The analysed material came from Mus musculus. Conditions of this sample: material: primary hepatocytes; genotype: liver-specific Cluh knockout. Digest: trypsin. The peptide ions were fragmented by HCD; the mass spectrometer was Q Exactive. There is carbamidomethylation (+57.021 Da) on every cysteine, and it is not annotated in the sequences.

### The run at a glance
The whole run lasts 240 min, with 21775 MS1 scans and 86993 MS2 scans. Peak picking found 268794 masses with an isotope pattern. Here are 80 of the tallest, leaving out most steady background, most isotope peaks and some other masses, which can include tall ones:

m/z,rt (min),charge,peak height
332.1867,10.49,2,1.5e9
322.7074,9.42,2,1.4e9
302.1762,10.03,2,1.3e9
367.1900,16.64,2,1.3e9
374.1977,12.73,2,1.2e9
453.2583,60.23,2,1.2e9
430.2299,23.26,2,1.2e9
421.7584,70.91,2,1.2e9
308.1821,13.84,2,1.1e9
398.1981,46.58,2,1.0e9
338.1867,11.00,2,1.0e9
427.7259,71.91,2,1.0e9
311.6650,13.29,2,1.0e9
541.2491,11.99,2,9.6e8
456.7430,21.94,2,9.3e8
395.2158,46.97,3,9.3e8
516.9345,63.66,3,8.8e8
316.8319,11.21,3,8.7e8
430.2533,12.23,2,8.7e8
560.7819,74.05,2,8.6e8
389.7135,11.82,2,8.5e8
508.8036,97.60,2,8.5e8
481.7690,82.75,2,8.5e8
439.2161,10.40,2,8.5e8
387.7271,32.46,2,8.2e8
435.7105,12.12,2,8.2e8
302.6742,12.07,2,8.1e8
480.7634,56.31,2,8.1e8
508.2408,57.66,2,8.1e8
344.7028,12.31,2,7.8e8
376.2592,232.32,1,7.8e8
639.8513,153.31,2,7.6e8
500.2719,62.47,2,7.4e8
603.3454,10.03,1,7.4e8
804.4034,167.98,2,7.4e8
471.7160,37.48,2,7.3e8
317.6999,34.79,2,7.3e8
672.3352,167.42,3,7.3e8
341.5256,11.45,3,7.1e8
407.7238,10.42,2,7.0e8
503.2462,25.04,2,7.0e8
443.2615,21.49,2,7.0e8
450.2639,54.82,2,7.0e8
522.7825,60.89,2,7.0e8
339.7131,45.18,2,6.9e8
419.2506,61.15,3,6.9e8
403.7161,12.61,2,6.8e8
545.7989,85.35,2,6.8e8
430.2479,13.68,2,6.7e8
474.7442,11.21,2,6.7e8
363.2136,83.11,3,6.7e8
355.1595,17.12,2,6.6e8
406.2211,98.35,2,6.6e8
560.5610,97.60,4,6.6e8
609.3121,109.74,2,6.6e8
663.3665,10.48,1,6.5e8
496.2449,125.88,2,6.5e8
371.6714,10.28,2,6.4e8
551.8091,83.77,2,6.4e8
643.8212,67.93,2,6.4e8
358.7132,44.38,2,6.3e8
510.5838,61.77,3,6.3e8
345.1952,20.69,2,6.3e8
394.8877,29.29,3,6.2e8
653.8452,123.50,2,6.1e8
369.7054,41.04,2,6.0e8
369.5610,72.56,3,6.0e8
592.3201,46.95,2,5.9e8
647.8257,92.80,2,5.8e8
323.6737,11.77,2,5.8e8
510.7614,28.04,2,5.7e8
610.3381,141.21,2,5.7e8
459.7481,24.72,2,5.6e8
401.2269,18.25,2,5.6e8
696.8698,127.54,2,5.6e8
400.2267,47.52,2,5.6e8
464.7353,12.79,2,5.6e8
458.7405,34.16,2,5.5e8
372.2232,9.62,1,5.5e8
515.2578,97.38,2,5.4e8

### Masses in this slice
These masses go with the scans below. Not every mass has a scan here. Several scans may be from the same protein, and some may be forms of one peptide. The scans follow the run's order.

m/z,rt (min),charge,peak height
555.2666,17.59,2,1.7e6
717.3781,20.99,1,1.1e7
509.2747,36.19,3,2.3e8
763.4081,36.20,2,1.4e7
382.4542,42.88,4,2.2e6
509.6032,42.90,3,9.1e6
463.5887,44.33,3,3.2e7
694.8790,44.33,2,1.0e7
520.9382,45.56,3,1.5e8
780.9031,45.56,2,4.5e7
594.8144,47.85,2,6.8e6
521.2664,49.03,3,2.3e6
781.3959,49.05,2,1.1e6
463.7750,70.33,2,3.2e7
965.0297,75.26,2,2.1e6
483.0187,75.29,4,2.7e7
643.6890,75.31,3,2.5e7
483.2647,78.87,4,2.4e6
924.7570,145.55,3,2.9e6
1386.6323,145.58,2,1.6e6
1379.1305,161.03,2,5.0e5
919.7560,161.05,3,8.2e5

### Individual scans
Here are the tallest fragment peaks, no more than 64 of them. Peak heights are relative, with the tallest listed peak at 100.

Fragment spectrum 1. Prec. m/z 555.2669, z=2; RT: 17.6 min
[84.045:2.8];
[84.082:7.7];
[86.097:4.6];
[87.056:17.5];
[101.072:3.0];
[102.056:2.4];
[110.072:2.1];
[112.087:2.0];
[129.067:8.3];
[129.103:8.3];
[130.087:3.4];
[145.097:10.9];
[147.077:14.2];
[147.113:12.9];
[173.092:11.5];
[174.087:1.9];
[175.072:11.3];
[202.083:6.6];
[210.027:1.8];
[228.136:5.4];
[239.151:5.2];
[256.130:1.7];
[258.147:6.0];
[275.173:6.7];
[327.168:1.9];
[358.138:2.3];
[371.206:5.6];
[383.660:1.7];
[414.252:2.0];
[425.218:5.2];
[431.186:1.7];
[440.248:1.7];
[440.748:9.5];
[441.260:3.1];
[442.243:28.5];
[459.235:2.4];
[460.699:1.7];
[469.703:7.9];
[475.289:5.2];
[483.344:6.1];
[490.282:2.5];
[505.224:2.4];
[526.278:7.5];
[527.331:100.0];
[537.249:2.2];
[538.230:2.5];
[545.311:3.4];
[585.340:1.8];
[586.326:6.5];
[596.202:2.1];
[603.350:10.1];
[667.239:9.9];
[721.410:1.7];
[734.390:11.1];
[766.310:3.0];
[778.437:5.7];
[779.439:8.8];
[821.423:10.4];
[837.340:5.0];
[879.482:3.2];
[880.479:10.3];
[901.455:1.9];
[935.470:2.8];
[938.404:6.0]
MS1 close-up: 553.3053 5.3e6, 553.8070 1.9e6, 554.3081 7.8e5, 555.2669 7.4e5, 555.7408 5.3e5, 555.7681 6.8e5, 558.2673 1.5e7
Top hit: SSNSMQTVQK, near certain, 99%
Peaks accounted for:
- Imm-N, 87.056
- a2, 147.077
- y1, 147.113
- b2, 175.072
- y6, 734.390
- y7, 821.423
- y5, 603.350
- y1-H2O, 129.103
- Imm-K-NH3, 84.082
- y2, 275.173
- y5-NH3, 586.326
- y2-NH3, 258.147
- y4, 475.289
- y1-NH3, 130.087
- Imm-Q, 101.072
- y8, 935.470
- Imm-Q-NH3, 84.045
- y8-H2O++, 459.235
- b4-H2O, 358.138
- y5-H2O, 585.340

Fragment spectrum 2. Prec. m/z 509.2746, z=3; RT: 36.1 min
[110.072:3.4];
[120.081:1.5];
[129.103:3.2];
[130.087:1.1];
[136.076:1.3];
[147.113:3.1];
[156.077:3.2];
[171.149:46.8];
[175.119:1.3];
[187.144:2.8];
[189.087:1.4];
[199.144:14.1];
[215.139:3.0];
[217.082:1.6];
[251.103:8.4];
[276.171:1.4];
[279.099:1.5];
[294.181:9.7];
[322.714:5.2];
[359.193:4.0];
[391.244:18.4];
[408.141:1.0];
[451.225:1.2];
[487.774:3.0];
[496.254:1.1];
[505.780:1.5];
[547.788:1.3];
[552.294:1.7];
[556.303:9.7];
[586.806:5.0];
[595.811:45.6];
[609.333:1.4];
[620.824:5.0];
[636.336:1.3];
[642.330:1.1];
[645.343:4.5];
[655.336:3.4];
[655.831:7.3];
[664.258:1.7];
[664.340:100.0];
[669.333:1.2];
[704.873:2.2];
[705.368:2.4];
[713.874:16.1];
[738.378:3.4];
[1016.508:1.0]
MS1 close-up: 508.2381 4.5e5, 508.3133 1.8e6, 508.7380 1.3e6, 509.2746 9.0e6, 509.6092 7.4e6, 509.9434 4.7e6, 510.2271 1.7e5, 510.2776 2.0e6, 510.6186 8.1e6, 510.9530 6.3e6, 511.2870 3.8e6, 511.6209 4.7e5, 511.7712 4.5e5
Top hit: VVSETNDTRVLRH, near certain, 99%
Peaks accounted for:
- y11++, 664.340
- a2, 171.149
- y6++, 391.244
- y12++, 713.874
- b2, 199.144
- y9++, 556.303
- y11-NH3++, 655.831
- y10++, 620.824
- Imm-H, 110.072
- y11-H2O++, 655.336
- y1, 156.077
- y12-NH3++, 705.368
- y12-H2O++, 704.873
- int(SE), 217.082
- y8++, 505.780
- int(SE-CO), 189.087
- y9-NH3++, 547.788

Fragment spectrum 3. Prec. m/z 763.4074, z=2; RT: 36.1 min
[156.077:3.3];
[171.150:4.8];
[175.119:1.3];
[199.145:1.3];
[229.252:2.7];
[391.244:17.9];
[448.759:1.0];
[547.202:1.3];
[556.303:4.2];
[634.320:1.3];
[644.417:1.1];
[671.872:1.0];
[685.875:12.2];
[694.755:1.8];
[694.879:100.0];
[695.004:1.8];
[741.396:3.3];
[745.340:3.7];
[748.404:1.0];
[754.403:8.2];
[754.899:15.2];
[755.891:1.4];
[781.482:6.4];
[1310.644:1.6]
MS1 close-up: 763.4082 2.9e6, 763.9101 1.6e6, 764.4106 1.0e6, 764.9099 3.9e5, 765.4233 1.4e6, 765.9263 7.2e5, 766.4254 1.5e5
Same neutral mass as scan 2, in a different charge state and at about the same time. Shared peaks include that scan's b2, y1, y6++ and y9++.
Top hit: VVSETNDTRVLRH, very likely, 90%
Peaks accounted for:
- y6++, 391.244
- precursor-NH3++, 754.899
- b12++, 685.875
- precursor-H2O++, 754.403
- y6, 781.482
- a2, 171.150
- y9++, 556.303
- b7, 745.340
- y1, 156.077
- y11-NH3, 1310.644
- b2, 199.145
- y7++, 448.759

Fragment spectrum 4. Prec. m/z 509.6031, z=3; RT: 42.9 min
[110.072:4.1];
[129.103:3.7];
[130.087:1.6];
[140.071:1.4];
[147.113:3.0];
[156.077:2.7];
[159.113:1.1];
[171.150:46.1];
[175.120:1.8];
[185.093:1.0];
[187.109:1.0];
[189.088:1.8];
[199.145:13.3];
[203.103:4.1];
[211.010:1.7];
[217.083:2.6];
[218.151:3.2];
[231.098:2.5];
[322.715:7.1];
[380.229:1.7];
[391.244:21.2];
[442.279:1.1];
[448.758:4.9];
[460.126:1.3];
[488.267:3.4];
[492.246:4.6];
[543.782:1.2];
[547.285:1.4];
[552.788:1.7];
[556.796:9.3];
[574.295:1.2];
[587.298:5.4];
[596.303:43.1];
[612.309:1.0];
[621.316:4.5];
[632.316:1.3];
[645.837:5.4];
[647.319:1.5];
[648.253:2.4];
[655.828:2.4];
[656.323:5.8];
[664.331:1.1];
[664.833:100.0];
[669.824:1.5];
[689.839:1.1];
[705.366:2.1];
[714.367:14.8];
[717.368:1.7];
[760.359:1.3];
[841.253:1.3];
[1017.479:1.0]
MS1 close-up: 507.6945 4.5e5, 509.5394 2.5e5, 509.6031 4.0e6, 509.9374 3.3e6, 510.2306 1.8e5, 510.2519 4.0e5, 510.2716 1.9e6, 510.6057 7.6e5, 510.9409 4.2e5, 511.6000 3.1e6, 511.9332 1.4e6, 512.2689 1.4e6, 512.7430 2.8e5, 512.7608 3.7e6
Relative to scan 2, the neutral mass is about 0.99 Da heavier. Recurring here: scan 2's b2, y1 and y6++. Shifted by that mass, divided by the ion's charge: that scan's y9++ to 556.796, y10++ to 621.316, y11++ to 664.833, y12++ to 714.367.
Top hit: VVSETN(deam)DTRVLRH, near certain, 98%
Peaks accounted for:
- y11++, 664.833
- a2, 171.150
- y6++, 391.244
- y12++, 714.367
- b2, 199.145
- y9++, 556.796
- y11-NH3++, 656.323
- y7++, 448.758
- y10++, 621.316
- Imm-H, 110.072
- int(ET-CO), 203.103
- y1, 156.077
- int(SE), 217.083
- int(ET), 231.098
- y11-H2O++, 655.828
- y12-H2O++, 705.366
- int(SE-CO), 189.088
- int(VS-CO), 159.113
- y10-H2O++, 612.309
- int(VS), 187.109

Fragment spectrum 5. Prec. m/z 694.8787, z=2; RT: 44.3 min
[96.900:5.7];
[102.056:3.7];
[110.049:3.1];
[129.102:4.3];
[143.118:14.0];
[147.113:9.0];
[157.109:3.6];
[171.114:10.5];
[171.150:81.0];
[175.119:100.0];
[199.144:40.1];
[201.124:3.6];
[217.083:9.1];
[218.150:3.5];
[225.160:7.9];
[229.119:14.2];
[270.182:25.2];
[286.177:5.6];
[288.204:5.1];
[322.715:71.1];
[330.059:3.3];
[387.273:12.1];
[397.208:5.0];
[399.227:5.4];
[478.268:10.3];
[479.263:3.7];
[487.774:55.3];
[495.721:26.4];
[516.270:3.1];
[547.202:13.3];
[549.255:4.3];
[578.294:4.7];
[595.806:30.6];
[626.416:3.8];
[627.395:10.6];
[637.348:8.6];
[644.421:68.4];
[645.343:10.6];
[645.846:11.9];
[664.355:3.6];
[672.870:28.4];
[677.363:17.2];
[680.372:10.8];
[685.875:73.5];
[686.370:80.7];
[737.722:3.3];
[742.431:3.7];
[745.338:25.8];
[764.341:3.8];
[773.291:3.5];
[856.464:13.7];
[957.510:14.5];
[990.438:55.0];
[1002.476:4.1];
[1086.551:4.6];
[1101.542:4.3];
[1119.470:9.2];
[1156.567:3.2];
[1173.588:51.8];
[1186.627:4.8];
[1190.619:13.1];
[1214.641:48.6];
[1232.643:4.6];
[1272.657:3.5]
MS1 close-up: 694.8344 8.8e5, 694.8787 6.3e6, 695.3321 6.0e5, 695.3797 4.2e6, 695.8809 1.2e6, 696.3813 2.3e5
Compared with scan 3, this peptide measures about 137.06 Da lighter. Recurring here: that scan's b2 and b7. Moved by the same mass, divided by the ion's charge: that scan's y6 to 644.421 (y5 here), y9++ to 487.774 (y8++ here).
Top hit: VVSETNDTRVLR, near certain, 99%
Peaks accounted for:
- y1, 175.119
- a2, 171.150
- precursor-NH3++, 686.370
- precursor-H2O++, 685.875
- y5, 644.421
- y8++, 487.774
- y10-NH3, 1173.588
- b11, 1214.641
- b2, 199.144
- y10++, 595.806
- b7, 745.338
- y8-NH3, 957.510
- y7-NH3, 856.464
- y10, 1190.619
- y3, 387.273
- y11++ isotope, 645.846
- y11++, 645.343
- y5-NH3, 627.395
- int(SE), 217.083
- b3, 286.177
- y2, 288.204
- b4-H2O, 397.208
- y9-NH3, 1086.551
- y5-H2O, 626.416
- y8-NH3++, 479.263
- Imm-E, 102.056
- y6-NH3, 742.431
- y1-H2O, 157.109
- y11-NH3, 1272.657
- b5, 516.270

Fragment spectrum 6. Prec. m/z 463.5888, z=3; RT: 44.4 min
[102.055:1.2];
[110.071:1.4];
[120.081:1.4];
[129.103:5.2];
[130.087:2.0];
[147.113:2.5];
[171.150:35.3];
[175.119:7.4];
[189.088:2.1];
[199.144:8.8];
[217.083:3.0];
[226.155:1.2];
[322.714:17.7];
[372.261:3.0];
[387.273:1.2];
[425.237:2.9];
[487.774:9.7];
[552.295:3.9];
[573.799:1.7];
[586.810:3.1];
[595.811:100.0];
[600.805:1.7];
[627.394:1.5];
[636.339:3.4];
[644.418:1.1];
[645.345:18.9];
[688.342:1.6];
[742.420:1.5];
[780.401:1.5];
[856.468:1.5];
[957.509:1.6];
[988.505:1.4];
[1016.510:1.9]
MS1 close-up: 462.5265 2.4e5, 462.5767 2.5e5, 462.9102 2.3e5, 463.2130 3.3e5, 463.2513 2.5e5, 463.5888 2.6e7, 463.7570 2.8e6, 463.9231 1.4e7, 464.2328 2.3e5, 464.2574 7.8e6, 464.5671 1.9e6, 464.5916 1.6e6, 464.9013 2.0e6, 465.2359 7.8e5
The same neutral mass as scan 5, at another charge and at about the same time. Recurring here: scan 5's b2, y1, y3, y5, y8++, y10++ and y11++.
Top hit: VVSETNDTRVLR, near certain, 99%
Peaks accounted for:
- y10++, 595.811
- a2, 171.150
- y11++, 645.345
- y5++, 322.714
- y8++, 487.774
- b2, 199.144
- y1, 175.119
- y9++, 552.295
- y11-H2O++, 636.339
- y10-H2O++, 586.810
- int(SE), 217.083
- int(SE-CO), 189.088
- y8-NH3, 957.509
- y5-NH3, 627.394
- y7-NH3, 856.468
- y6-NH3, 742.420
- Imm-E, 102.055
- y3, 387.273
- y5, 644.418

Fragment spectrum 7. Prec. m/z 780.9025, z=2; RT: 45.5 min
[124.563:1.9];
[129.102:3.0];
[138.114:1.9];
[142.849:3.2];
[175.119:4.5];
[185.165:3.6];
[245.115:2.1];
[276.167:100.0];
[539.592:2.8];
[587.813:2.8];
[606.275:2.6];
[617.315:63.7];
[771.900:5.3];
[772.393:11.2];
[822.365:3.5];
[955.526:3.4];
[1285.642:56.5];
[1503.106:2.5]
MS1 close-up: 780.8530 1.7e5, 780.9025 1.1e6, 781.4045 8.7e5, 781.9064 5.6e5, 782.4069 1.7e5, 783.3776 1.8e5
Top hit: IVDGRVVSETNDTR, very likely, 90%
Peaks accounted for:
- y2, 276.167
- y11++, 617.315
- b12, 1285.642
- precursor-NH3++, 772.393
- precursor-H2O++, 771.900
- y1, 175.119
- a2, 185.165
- y7, 822.365
- b9, 955.526

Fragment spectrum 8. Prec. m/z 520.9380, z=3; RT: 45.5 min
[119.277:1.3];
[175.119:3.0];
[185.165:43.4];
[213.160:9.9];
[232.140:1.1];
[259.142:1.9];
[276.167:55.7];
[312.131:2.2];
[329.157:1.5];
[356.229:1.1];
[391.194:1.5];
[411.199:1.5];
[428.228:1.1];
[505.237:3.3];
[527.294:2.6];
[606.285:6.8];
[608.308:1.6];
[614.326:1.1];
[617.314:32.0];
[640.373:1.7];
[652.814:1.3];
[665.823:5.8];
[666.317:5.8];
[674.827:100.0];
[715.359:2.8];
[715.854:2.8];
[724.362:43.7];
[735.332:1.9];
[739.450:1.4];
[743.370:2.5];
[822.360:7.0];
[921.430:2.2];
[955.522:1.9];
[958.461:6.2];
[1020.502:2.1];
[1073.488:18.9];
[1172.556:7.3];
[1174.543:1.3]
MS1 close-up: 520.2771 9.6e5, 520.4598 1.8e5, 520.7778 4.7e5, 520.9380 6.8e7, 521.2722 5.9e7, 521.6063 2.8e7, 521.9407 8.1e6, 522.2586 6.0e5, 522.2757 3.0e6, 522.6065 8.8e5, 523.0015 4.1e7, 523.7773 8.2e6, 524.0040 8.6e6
Same neutral mass as scan 7, at another charge and at about the same time. Shared peaks include scan 7's b9, y1, y2, y7 and y11++.
Top hit: IVDGRVVSETNDTR, near certain, 99%
Peaks accounted for:
- y12++, 674.827
- y2, 276.167
- y13++, 724.362
- a2, 185.165
- y11++, 617.314
- b2, 213.160
- y7, 822.360
- y5, 606.285
- y12-NH3++, 666.317
- y12-H2O++, 665.823
- y4, 505.237
- y1, 175.119
- y13-NH3++, 715.854
- y13-H2O++, 715.359
- y8, 921.430
- y9, 1020.502
- b9, 955.522
- y6, 735.332
- y2-NH3, 259.142
- b6, 640.373
- y11-H2O++, 608.308
- y3, 391.194
- int(DGR), 329.157
- b7, 739.450
- int(VDGR), 428.228

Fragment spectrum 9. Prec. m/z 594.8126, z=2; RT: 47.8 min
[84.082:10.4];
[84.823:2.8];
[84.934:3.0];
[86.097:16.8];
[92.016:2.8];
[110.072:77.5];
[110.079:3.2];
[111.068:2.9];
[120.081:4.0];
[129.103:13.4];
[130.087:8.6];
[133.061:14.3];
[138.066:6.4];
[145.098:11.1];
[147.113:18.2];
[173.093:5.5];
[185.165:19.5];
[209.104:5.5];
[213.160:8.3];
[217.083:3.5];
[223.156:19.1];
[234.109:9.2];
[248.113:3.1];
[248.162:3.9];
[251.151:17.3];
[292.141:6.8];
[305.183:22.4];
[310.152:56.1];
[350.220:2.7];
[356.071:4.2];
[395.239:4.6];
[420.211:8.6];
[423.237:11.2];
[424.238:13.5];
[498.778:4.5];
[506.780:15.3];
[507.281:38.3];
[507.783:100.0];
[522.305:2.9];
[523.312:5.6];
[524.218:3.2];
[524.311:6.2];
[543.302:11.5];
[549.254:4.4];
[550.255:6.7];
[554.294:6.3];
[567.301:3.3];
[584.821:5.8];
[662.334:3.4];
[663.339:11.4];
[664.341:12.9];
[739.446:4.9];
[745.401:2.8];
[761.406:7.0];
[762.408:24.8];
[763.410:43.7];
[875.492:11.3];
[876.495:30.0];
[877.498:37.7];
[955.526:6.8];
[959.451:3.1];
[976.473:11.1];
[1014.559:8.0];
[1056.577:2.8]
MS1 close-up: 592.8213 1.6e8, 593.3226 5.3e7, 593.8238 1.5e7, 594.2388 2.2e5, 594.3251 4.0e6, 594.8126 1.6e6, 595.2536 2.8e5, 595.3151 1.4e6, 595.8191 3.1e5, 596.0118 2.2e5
Top hit: IVDGRVVSETN, long shot, 35%
Peaks accounted for:
- a2, 185.165
- Imm-L/I, 86.097
- y1, 133.061
- y9, 976.473
- y2, 234.109
- b2, 213.160
- b9, 955.526
- b7, 739.446
- y5, 549.254
- y2-NH3, 217.083
- y9-NH3, 959.451
- b10, 1056.577

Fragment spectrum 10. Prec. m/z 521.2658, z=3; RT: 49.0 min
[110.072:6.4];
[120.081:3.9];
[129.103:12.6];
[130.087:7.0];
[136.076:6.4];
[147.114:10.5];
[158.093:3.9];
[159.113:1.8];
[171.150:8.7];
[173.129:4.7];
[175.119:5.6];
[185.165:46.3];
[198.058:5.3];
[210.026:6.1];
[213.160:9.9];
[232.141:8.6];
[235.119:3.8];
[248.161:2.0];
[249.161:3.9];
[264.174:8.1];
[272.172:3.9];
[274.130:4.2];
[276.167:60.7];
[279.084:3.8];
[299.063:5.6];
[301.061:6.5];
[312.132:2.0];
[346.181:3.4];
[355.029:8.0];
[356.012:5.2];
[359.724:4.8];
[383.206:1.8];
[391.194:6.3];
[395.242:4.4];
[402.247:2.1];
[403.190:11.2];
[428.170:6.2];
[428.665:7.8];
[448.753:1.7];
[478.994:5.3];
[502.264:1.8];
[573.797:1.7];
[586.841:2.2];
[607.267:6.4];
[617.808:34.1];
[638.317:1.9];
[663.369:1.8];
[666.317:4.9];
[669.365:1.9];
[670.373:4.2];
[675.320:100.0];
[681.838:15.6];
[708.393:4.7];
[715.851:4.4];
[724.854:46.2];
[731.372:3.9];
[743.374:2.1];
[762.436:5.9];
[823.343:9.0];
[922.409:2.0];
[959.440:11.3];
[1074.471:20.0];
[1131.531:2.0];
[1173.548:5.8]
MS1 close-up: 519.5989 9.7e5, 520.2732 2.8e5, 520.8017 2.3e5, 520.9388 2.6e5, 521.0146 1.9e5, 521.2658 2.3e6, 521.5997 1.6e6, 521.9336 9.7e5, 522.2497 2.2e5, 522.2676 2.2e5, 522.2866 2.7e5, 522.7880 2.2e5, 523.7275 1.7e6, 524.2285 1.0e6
Compared with scan 8, the neutral mass is about 0.98 Da heavier. Shared peaks include scan 8's b2, y1, y2 and y3. Shifted by that mass, divided by the ion's charge: scan 8's y5 to 607.267, y7 to 823.343, y8 to 922.409, y11++ to 617.808, y12++ to 675.320.
Top hit: IVDGRVVSETN(deam)DTR, near certain, 98%
Peaks accounted for:
- y12++, 675.320
- y2, 276.167
- a2, 185.165
- y13++, 724.854
- y11++, 617.808
- b2, 213.160
- y7, 823.343
- y5, 607.267
- y3, 391.194
- y1, 175.119
- y12-H2O++, 666.317
- y13-H2O++, 715.851
- y1-NH3, 158.093
- y8, 922.409

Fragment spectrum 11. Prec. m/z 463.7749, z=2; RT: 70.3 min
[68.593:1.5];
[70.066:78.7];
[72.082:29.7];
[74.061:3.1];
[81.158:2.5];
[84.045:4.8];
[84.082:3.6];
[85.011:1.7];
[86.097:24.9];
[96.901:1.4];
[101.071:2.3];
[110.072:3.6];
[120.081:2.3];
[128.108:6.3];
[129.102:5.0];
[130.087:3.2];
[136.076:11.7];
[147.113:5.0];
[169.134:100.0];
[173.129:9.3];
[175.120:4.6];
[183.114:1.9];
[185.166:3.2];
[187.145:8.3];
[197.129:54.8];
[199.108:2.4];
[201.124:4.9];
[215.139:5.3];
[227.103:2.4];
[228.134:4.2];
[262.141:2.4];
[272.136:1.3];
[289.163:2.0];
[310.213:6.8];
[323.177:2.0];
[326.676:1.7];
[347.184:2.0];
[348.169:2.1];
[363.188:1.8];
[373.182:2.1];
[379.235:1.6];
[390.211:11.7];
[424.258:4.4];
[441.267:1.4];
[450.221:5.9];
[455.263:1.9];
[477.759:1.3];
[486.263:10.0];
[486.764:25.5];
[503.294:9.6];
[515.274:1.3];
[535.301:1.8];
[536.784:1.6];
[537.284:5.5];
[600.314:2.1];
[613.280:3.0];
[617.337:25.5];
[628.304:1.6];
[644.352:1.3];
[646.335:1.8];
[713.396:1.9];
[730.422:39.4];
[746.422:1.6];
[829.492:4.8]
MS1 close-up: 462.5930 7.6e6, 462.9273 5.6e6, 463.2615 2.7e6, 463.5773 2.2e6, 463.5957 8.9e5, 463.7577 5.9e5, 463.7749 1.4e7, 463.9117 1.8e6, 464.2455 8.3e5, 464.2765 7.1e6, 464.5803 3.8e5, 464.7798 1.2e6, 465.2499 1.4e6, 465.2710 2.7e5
Top hit: no confident match

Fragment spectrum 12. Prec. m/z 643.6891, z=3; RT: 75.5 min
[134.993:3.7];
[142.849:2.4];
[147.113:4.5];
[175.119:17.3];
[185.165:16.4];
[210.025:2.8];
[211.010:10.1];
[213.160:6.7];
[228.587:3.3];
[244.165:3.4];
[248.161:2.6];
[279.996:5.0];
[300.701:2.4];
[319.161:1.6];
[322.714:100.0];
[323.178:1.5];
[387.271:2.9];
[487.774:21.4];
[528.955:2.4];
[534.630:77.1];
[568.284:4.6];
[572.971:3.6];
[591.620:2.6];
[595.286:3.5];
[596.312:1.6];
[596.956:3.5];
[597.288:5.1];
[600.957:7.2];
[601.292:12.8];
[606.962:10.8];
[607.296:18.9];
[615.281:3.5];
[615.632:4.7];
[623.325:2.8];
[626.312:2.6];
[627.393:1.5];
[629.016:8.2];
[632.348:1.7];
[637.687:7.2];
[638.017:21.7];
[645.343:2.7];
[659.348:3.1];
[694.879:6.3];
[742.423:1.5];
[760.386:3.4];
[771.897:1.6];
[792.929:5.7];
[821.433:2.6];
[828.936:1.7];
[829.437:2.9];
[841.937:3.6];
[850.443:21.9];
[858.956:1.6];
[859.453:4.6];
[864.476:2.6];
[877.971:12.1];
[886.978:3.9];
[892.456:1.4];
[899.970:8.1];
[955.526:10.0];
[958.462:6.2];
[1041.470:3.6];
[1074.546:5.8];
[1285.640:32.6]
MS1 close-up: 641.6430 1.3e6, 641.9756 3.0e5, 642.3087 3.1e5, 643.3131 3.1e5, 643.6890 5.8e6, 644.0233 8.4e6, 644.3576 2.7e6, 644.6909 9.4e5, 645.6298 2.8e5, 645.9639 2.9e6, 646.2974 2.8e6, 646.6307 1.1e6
Against scan 8, this peptide measures about 368.25 Da heavier. The peaks in common include that scan's b2, b9 and y1. Moved by the same mass, divided by the ion's charge: scan 8's y12++ to 858.956 (y15++ here).
Top hit: IVDGRVVSETNDTRVLR, near certain, 99%
Peaks accounted for:
- y5++, 322.714
- y14+++, 534.630
- b12, 1285.640
- y15-NH3++, 850.443
- precursor-NH3+++, 638.017
- y8++, 487.774
- y1, 175.119
- a2, 185.165
- b16++, 877.971
- b9, 955.526
- y16-NH3++, 899.970
- precursor-H2O+++, 637.687
- b2, 213.160
- y12++, 694.879
- y14-NH3++, 792.929
- y15+++, 572.971
- y3, 387.271
- y11++, 645.343
- b15++, 821.433
- y15++, 858.956
- b14++, 771.897
- y6-NH3, 742.423
- y5-NH3, 627.393

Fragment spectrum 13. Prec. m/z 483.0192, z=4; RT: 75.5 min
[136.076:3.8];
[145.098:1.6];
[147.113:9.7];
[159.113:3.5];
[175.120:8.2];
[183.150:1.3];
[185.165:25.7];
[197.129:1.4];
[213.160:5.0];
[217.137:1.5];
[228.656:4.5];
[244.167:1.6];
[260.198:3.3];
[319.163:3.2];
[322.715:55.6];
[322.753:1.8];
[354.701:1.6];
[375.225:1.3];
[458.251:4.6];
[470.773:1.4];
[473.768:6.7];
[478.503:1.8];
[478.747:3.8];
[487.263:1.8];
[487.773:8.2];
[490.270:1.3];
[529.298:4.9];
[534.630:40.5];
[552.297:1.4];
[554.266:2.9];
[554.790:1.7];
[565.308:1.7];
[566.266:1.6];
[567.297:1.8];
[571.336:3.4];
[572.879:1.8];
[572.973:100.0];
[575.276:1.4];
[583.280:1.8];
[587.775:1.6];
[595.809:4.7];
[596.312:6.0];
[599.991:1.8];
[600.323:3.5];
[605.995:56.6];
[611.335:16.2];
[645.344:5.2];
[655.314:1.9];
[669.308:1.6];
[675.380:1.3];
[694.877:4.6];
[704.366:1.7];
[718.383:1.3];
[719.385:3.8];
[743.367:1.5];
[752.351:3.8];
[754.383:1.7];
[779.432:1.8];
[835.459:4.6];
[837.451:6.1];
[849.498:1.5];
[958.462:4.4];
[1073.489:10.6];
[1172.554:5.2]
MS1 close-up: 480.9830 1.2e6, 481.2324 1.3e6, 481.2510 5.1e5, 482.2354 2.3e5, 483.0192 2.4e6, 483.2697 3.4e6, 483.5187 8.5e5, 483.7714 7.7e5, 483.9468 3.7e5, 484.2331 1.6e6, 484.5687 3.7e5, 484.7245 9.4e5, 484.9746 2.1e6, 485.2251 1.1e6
Same neutral mass as scan 12, at another charge and at about the same time. Shared peaks include that scan's b2, y1, y5++, y8++, y11++, y12++, y14+++ and y15+++.
Top hit: IVDGRVVSETNDTRVLR, near certain, 99%
Peaks accounted for:
- y15+++, 572.973
- y16+++, 605.995
- y5++, 322.715
- y14+++, 534.630
- a2, 185.165
- y8++, 487.773
- y1, 175.120
- y10++ isotope, 596.312
- y11++, 645.344
- b2, 213.160
- y10++, 595.809
- y12++, 694.877
- y9++, 552.297

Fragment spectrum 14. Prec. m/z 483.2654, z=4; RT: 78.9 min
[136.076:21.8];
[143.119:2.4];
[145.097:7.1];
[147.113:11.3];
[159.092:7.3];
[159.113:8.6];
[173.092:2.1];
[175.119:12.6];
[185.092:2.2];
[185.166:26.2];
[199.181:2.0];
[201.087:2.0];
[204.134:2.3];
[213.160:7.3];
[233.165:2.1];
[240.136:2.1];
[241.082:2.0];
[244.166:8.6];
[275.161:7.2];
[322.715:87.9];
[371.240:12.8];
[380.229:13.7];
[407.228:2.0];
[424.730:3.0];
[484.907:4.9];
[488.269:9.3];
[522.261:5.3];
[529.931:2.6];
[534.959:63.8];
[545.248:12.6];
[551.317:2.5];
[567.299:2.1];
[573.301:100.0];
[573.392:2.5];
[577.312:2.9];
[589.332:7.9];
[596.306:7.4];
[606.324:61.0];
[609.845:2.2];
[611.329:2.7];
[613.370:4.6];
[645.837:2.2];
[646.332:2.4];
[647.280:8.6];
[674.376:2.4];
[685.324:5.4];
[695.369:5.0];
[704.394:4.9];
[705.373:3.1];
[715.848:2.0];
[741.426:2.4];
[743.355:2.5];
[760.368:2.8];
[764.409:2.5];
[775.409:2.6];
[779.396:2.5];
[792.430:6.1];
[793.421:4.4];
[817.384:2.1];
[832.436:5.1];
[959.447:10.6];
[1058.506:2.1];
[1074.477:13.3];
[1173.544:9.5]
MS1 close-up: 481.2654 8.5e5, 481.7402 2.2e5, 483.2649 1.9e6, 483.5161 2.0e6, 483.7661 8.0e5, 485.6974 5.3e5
Against scan 13, this peptide measures about 0.98 Da heavier. The peaks in common include that scan's b2, y1 and y5++. Shifted by that mass, divided by the ion's charge: scan 13's y8++ to 488.269, y10++ to 596.306, y11++ to 645.837, y12++ to 695.369, y14+++ to 534.959.
Top hit: IVDGRVVSETN(deam)DTRVLR, near certain, 98%
Peaks accounted for:
- y15+++, 573.301
- y5++, 322.715
- y14+++, 534.959
- y16+++, 606.324
- a2, 185.166
- y6++, 380.229
- y1, 175.119
- y8++, 488.269
- y10++, 596.306
- b2, 213.160
- y12++, 695.369
- y14-NH3++, 793.421
- y11++, 645.837

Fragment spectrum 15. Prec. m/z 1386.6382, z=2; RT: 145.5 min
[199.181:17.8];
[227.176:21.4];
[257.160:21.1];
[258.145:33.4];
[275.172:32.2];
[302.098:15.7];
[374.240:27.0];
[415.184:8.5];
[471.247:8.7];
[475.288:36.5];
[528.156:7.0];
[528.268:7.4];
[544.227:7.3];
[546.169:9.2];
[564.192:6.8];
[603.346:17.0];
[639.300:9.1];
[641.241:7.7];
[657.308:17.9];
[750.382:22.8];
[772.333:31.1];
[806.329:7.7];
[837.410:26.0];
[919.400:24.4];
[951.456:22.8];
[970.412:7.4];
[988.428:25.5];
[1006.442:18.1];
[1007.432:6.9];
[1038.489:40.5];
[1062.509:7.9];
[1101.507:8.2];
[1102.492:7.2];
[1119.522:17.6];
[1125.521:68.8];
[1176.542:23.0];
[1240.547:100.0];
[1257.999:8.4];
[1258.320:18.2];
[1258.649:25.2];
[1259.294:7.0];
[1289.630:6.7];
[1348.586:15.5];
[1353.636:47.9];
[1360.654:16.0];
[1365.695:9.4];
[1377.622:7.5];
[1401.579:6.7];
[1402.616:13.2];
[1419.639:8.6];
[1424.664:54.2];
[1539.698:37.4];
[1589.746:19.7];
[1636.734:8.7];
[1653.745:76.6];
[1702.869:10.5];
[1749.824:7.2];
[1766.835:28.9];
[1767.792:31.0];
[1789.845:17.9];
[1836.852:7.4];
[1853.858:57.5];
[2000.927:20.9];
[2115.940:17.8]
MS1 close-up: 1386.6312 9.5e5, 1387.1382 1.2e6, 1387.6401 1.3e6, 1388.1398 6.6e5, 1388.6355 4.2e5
Against scan 1, this peptide measures about 1662.74 Da heavier. The peaks in common include scan 1's y2, y4 and y5.
Top hit: LLEDGEDFSLNDALDSSNSM(ox)QTVQK, near certain, 99%
Peaks accounted for:
- y11, 1240.547
- y15, 1653.745
- y10, 1125.521
- y17, 1853.858
- y13, 1424.664
- y12, 1353.636
- y9, 1038.489
- y14, 1539.698
- y4, 475.288
- y2-NH3, 258.145
- y2, 275.172
- b7, 772.333
- y16, 1766.835
- y3, 374.240
- y7, 837.410
- b9-H2O, 988.428
- b8, 919.400
- y6, 750.382
- y8, 951.456
- b2, 227.176
- y2-H2O, 257.160
- y18, 2000.927
- y15-CH4SO, 1589.746
- b9, 1006.442
- b6, 657.308
- y19, 2115.940
- a2, 199.181
- b10, 1119.522
- y5, 603.346
- int(EDG), 302.098
- b12, 1348.586
- b13-NH3, 1402.616
- b6-H2O, 639.300
- y15-NH3, 1636.734
- b4, 471.247
- b13, 1419.639
- int(LEDG), 415.184
- b10-H2O, 1101.507
- precursor-H2O++, 1377.622
- b5, 528.268
- y17-NH3, 1836.852
- y12-CH4SO, 1289.630

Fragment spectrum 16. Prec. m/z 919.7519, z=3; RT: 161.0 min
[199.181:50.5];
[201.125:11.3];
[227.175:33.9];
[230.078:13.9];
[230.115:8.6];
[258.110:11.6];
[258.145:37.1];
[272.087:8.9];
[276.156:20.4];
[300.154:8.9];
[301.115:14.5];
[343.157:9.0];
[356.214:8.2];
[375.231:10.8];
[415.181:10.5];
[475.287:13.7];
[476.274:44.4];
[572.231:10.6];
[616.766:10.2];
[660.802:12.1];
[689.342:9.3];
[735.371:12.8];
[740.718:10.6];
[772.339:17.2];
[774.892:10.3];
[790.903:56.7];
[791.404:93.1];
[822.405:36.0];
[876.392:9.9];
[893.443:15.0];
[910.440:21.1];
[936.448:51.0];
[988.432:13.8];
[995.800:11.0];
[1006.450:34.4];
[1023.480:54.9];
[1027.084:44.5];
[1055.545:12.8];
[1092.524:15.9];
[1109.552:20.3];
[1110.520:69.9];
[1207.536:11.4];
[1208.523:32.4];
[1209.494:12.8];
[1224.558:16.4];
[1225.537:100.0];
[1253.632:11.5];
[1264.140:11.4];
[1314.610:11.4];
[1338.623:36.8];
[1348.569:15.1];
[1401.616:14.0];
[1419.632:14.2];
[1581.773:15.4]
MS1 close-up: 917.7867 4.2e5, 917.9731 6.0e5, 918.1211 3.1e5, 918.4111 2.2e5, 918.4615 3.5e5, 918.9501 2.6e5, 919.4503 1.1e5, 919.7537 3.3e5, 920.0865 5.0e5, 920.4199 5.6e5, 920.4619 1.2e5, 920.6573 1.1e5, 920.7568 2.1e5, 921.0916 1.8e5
Against scan 15, this peptide measures about 15.03 Da lighter. The peaks in common include that scan's b2, b7 and b13. Moved by the same mass: scan 15's y6 to 735.371, y8 to 936.448, y9 to 1023.480, y11 to 1225.537, y12 to 1338.623.
Top hit: LLEDGEDFSLNDALDSSNSMQTVQ(deam)K, near certain, 98%
Peaks accounted for:
- y11, 1225.537
- y10, 1110.520
- y9, 1023.480
- y8, 936.448
- a2, 199.181
- y4, 476.274
- y2-H2O, 258.145
- y12, 1338.623
- y7, 822.405
- b2, 227.175
- y11-NH3, 1208.523
- y2, 276.156
- b7, 772.339
- int(NDA), 301.115
- b13, 1419.632
- b13-H2O, 1401.616
- int(ND), 230.078
- b9-H2O, 988.432
- y6, 735.371
- y11-H2O, 1207.536
- int(SL), 201.125
- int(LEDG), 415.181
- int(DAL), 300.154
- int(QT), 230.115
- b3, 356.214

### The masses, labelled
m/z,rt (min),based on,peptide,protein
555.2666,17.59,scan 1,SSNSMQTVQK,Krt18 (or a close relative)
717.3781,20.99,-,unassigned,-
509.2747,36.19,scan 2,VVSETNDTRVLRH,Krt18 (or a close relative)
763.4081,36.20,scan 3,VVSETNDTRVLRH,Krt18 (or a close relative)
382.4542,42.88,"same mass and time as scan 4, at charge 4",VVSETN(deam)DTRVLRH,Krt18 (or a close relative)
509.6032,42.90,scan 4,VVSETN(deam)DTRVLRH,Krt18 (or a close relative)
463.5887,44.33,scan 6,VVSETNDTRVLR,Krt18 (or a close relative)
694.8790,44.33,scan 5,VVSETNDTRVLR,Krt18 (or a close relative)
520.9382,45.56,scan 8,IVDGRVVSETNDTR,Krt18 (or a close relative)
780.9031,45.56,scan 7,IVDGRVVSETNDTR,Krt18 (or a close relative)
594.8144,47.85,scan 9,IVDGRVVSETN (only a guess),"Krt18 (or a close relative), if the peptide is right"
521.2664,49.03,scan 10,IVDGRVVSETN(deam)DTR,Krt18 (or a close relative)
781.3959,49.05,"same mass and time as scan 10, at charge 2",IVDGRVVSETN(deam)DTR,Krt18 (or a close relative)
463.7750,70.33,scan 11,unassigned,-
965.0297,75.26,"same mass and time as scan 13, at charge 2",IVDGRVVSETNDTRVLR,Krt18 (or a close relative)
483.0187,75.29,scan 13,IVDGRVVSETNDTRVLR,Krt18 (or a close relative)
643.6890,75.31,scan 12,IVDGRVVSETNDTRVLR,Krt18 (or a close relative)
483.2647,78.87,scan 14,IVDGRVVSETN(deam)DTRVLR,Krt18 (or a close relative)
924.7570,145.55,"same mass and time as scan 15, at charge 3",LLEDGEDFSLNDALDSSNSM(ox)QTVQK,Krt18 (or a close relative)
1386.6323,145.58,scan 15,LLEDGEDFSLNDALDSSNSM(ox)QTVQK,Krt18 (or a close relative)
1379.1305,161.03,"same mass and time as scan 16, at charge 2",LLEDGEDFSLNDALDSSNSMQTVQ(deam)K,Krt18 (or a close relative)
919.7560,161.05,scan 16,LLEDGEDFSLNDALDSSNSMQTVQ(deam)K,Krt18 (or a close relative)

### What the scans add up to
- Scans 1, 2, 3, 4, 5, 6, 7, 8, 10, 12, 13, 14, 15 and 16: 6 peptides of Keratin, type I cytoskeletal 18 (Krt18, P05784). These scans cover residues 376-400 and 406-423 of its 423 residues. Scan 9 may belong here too.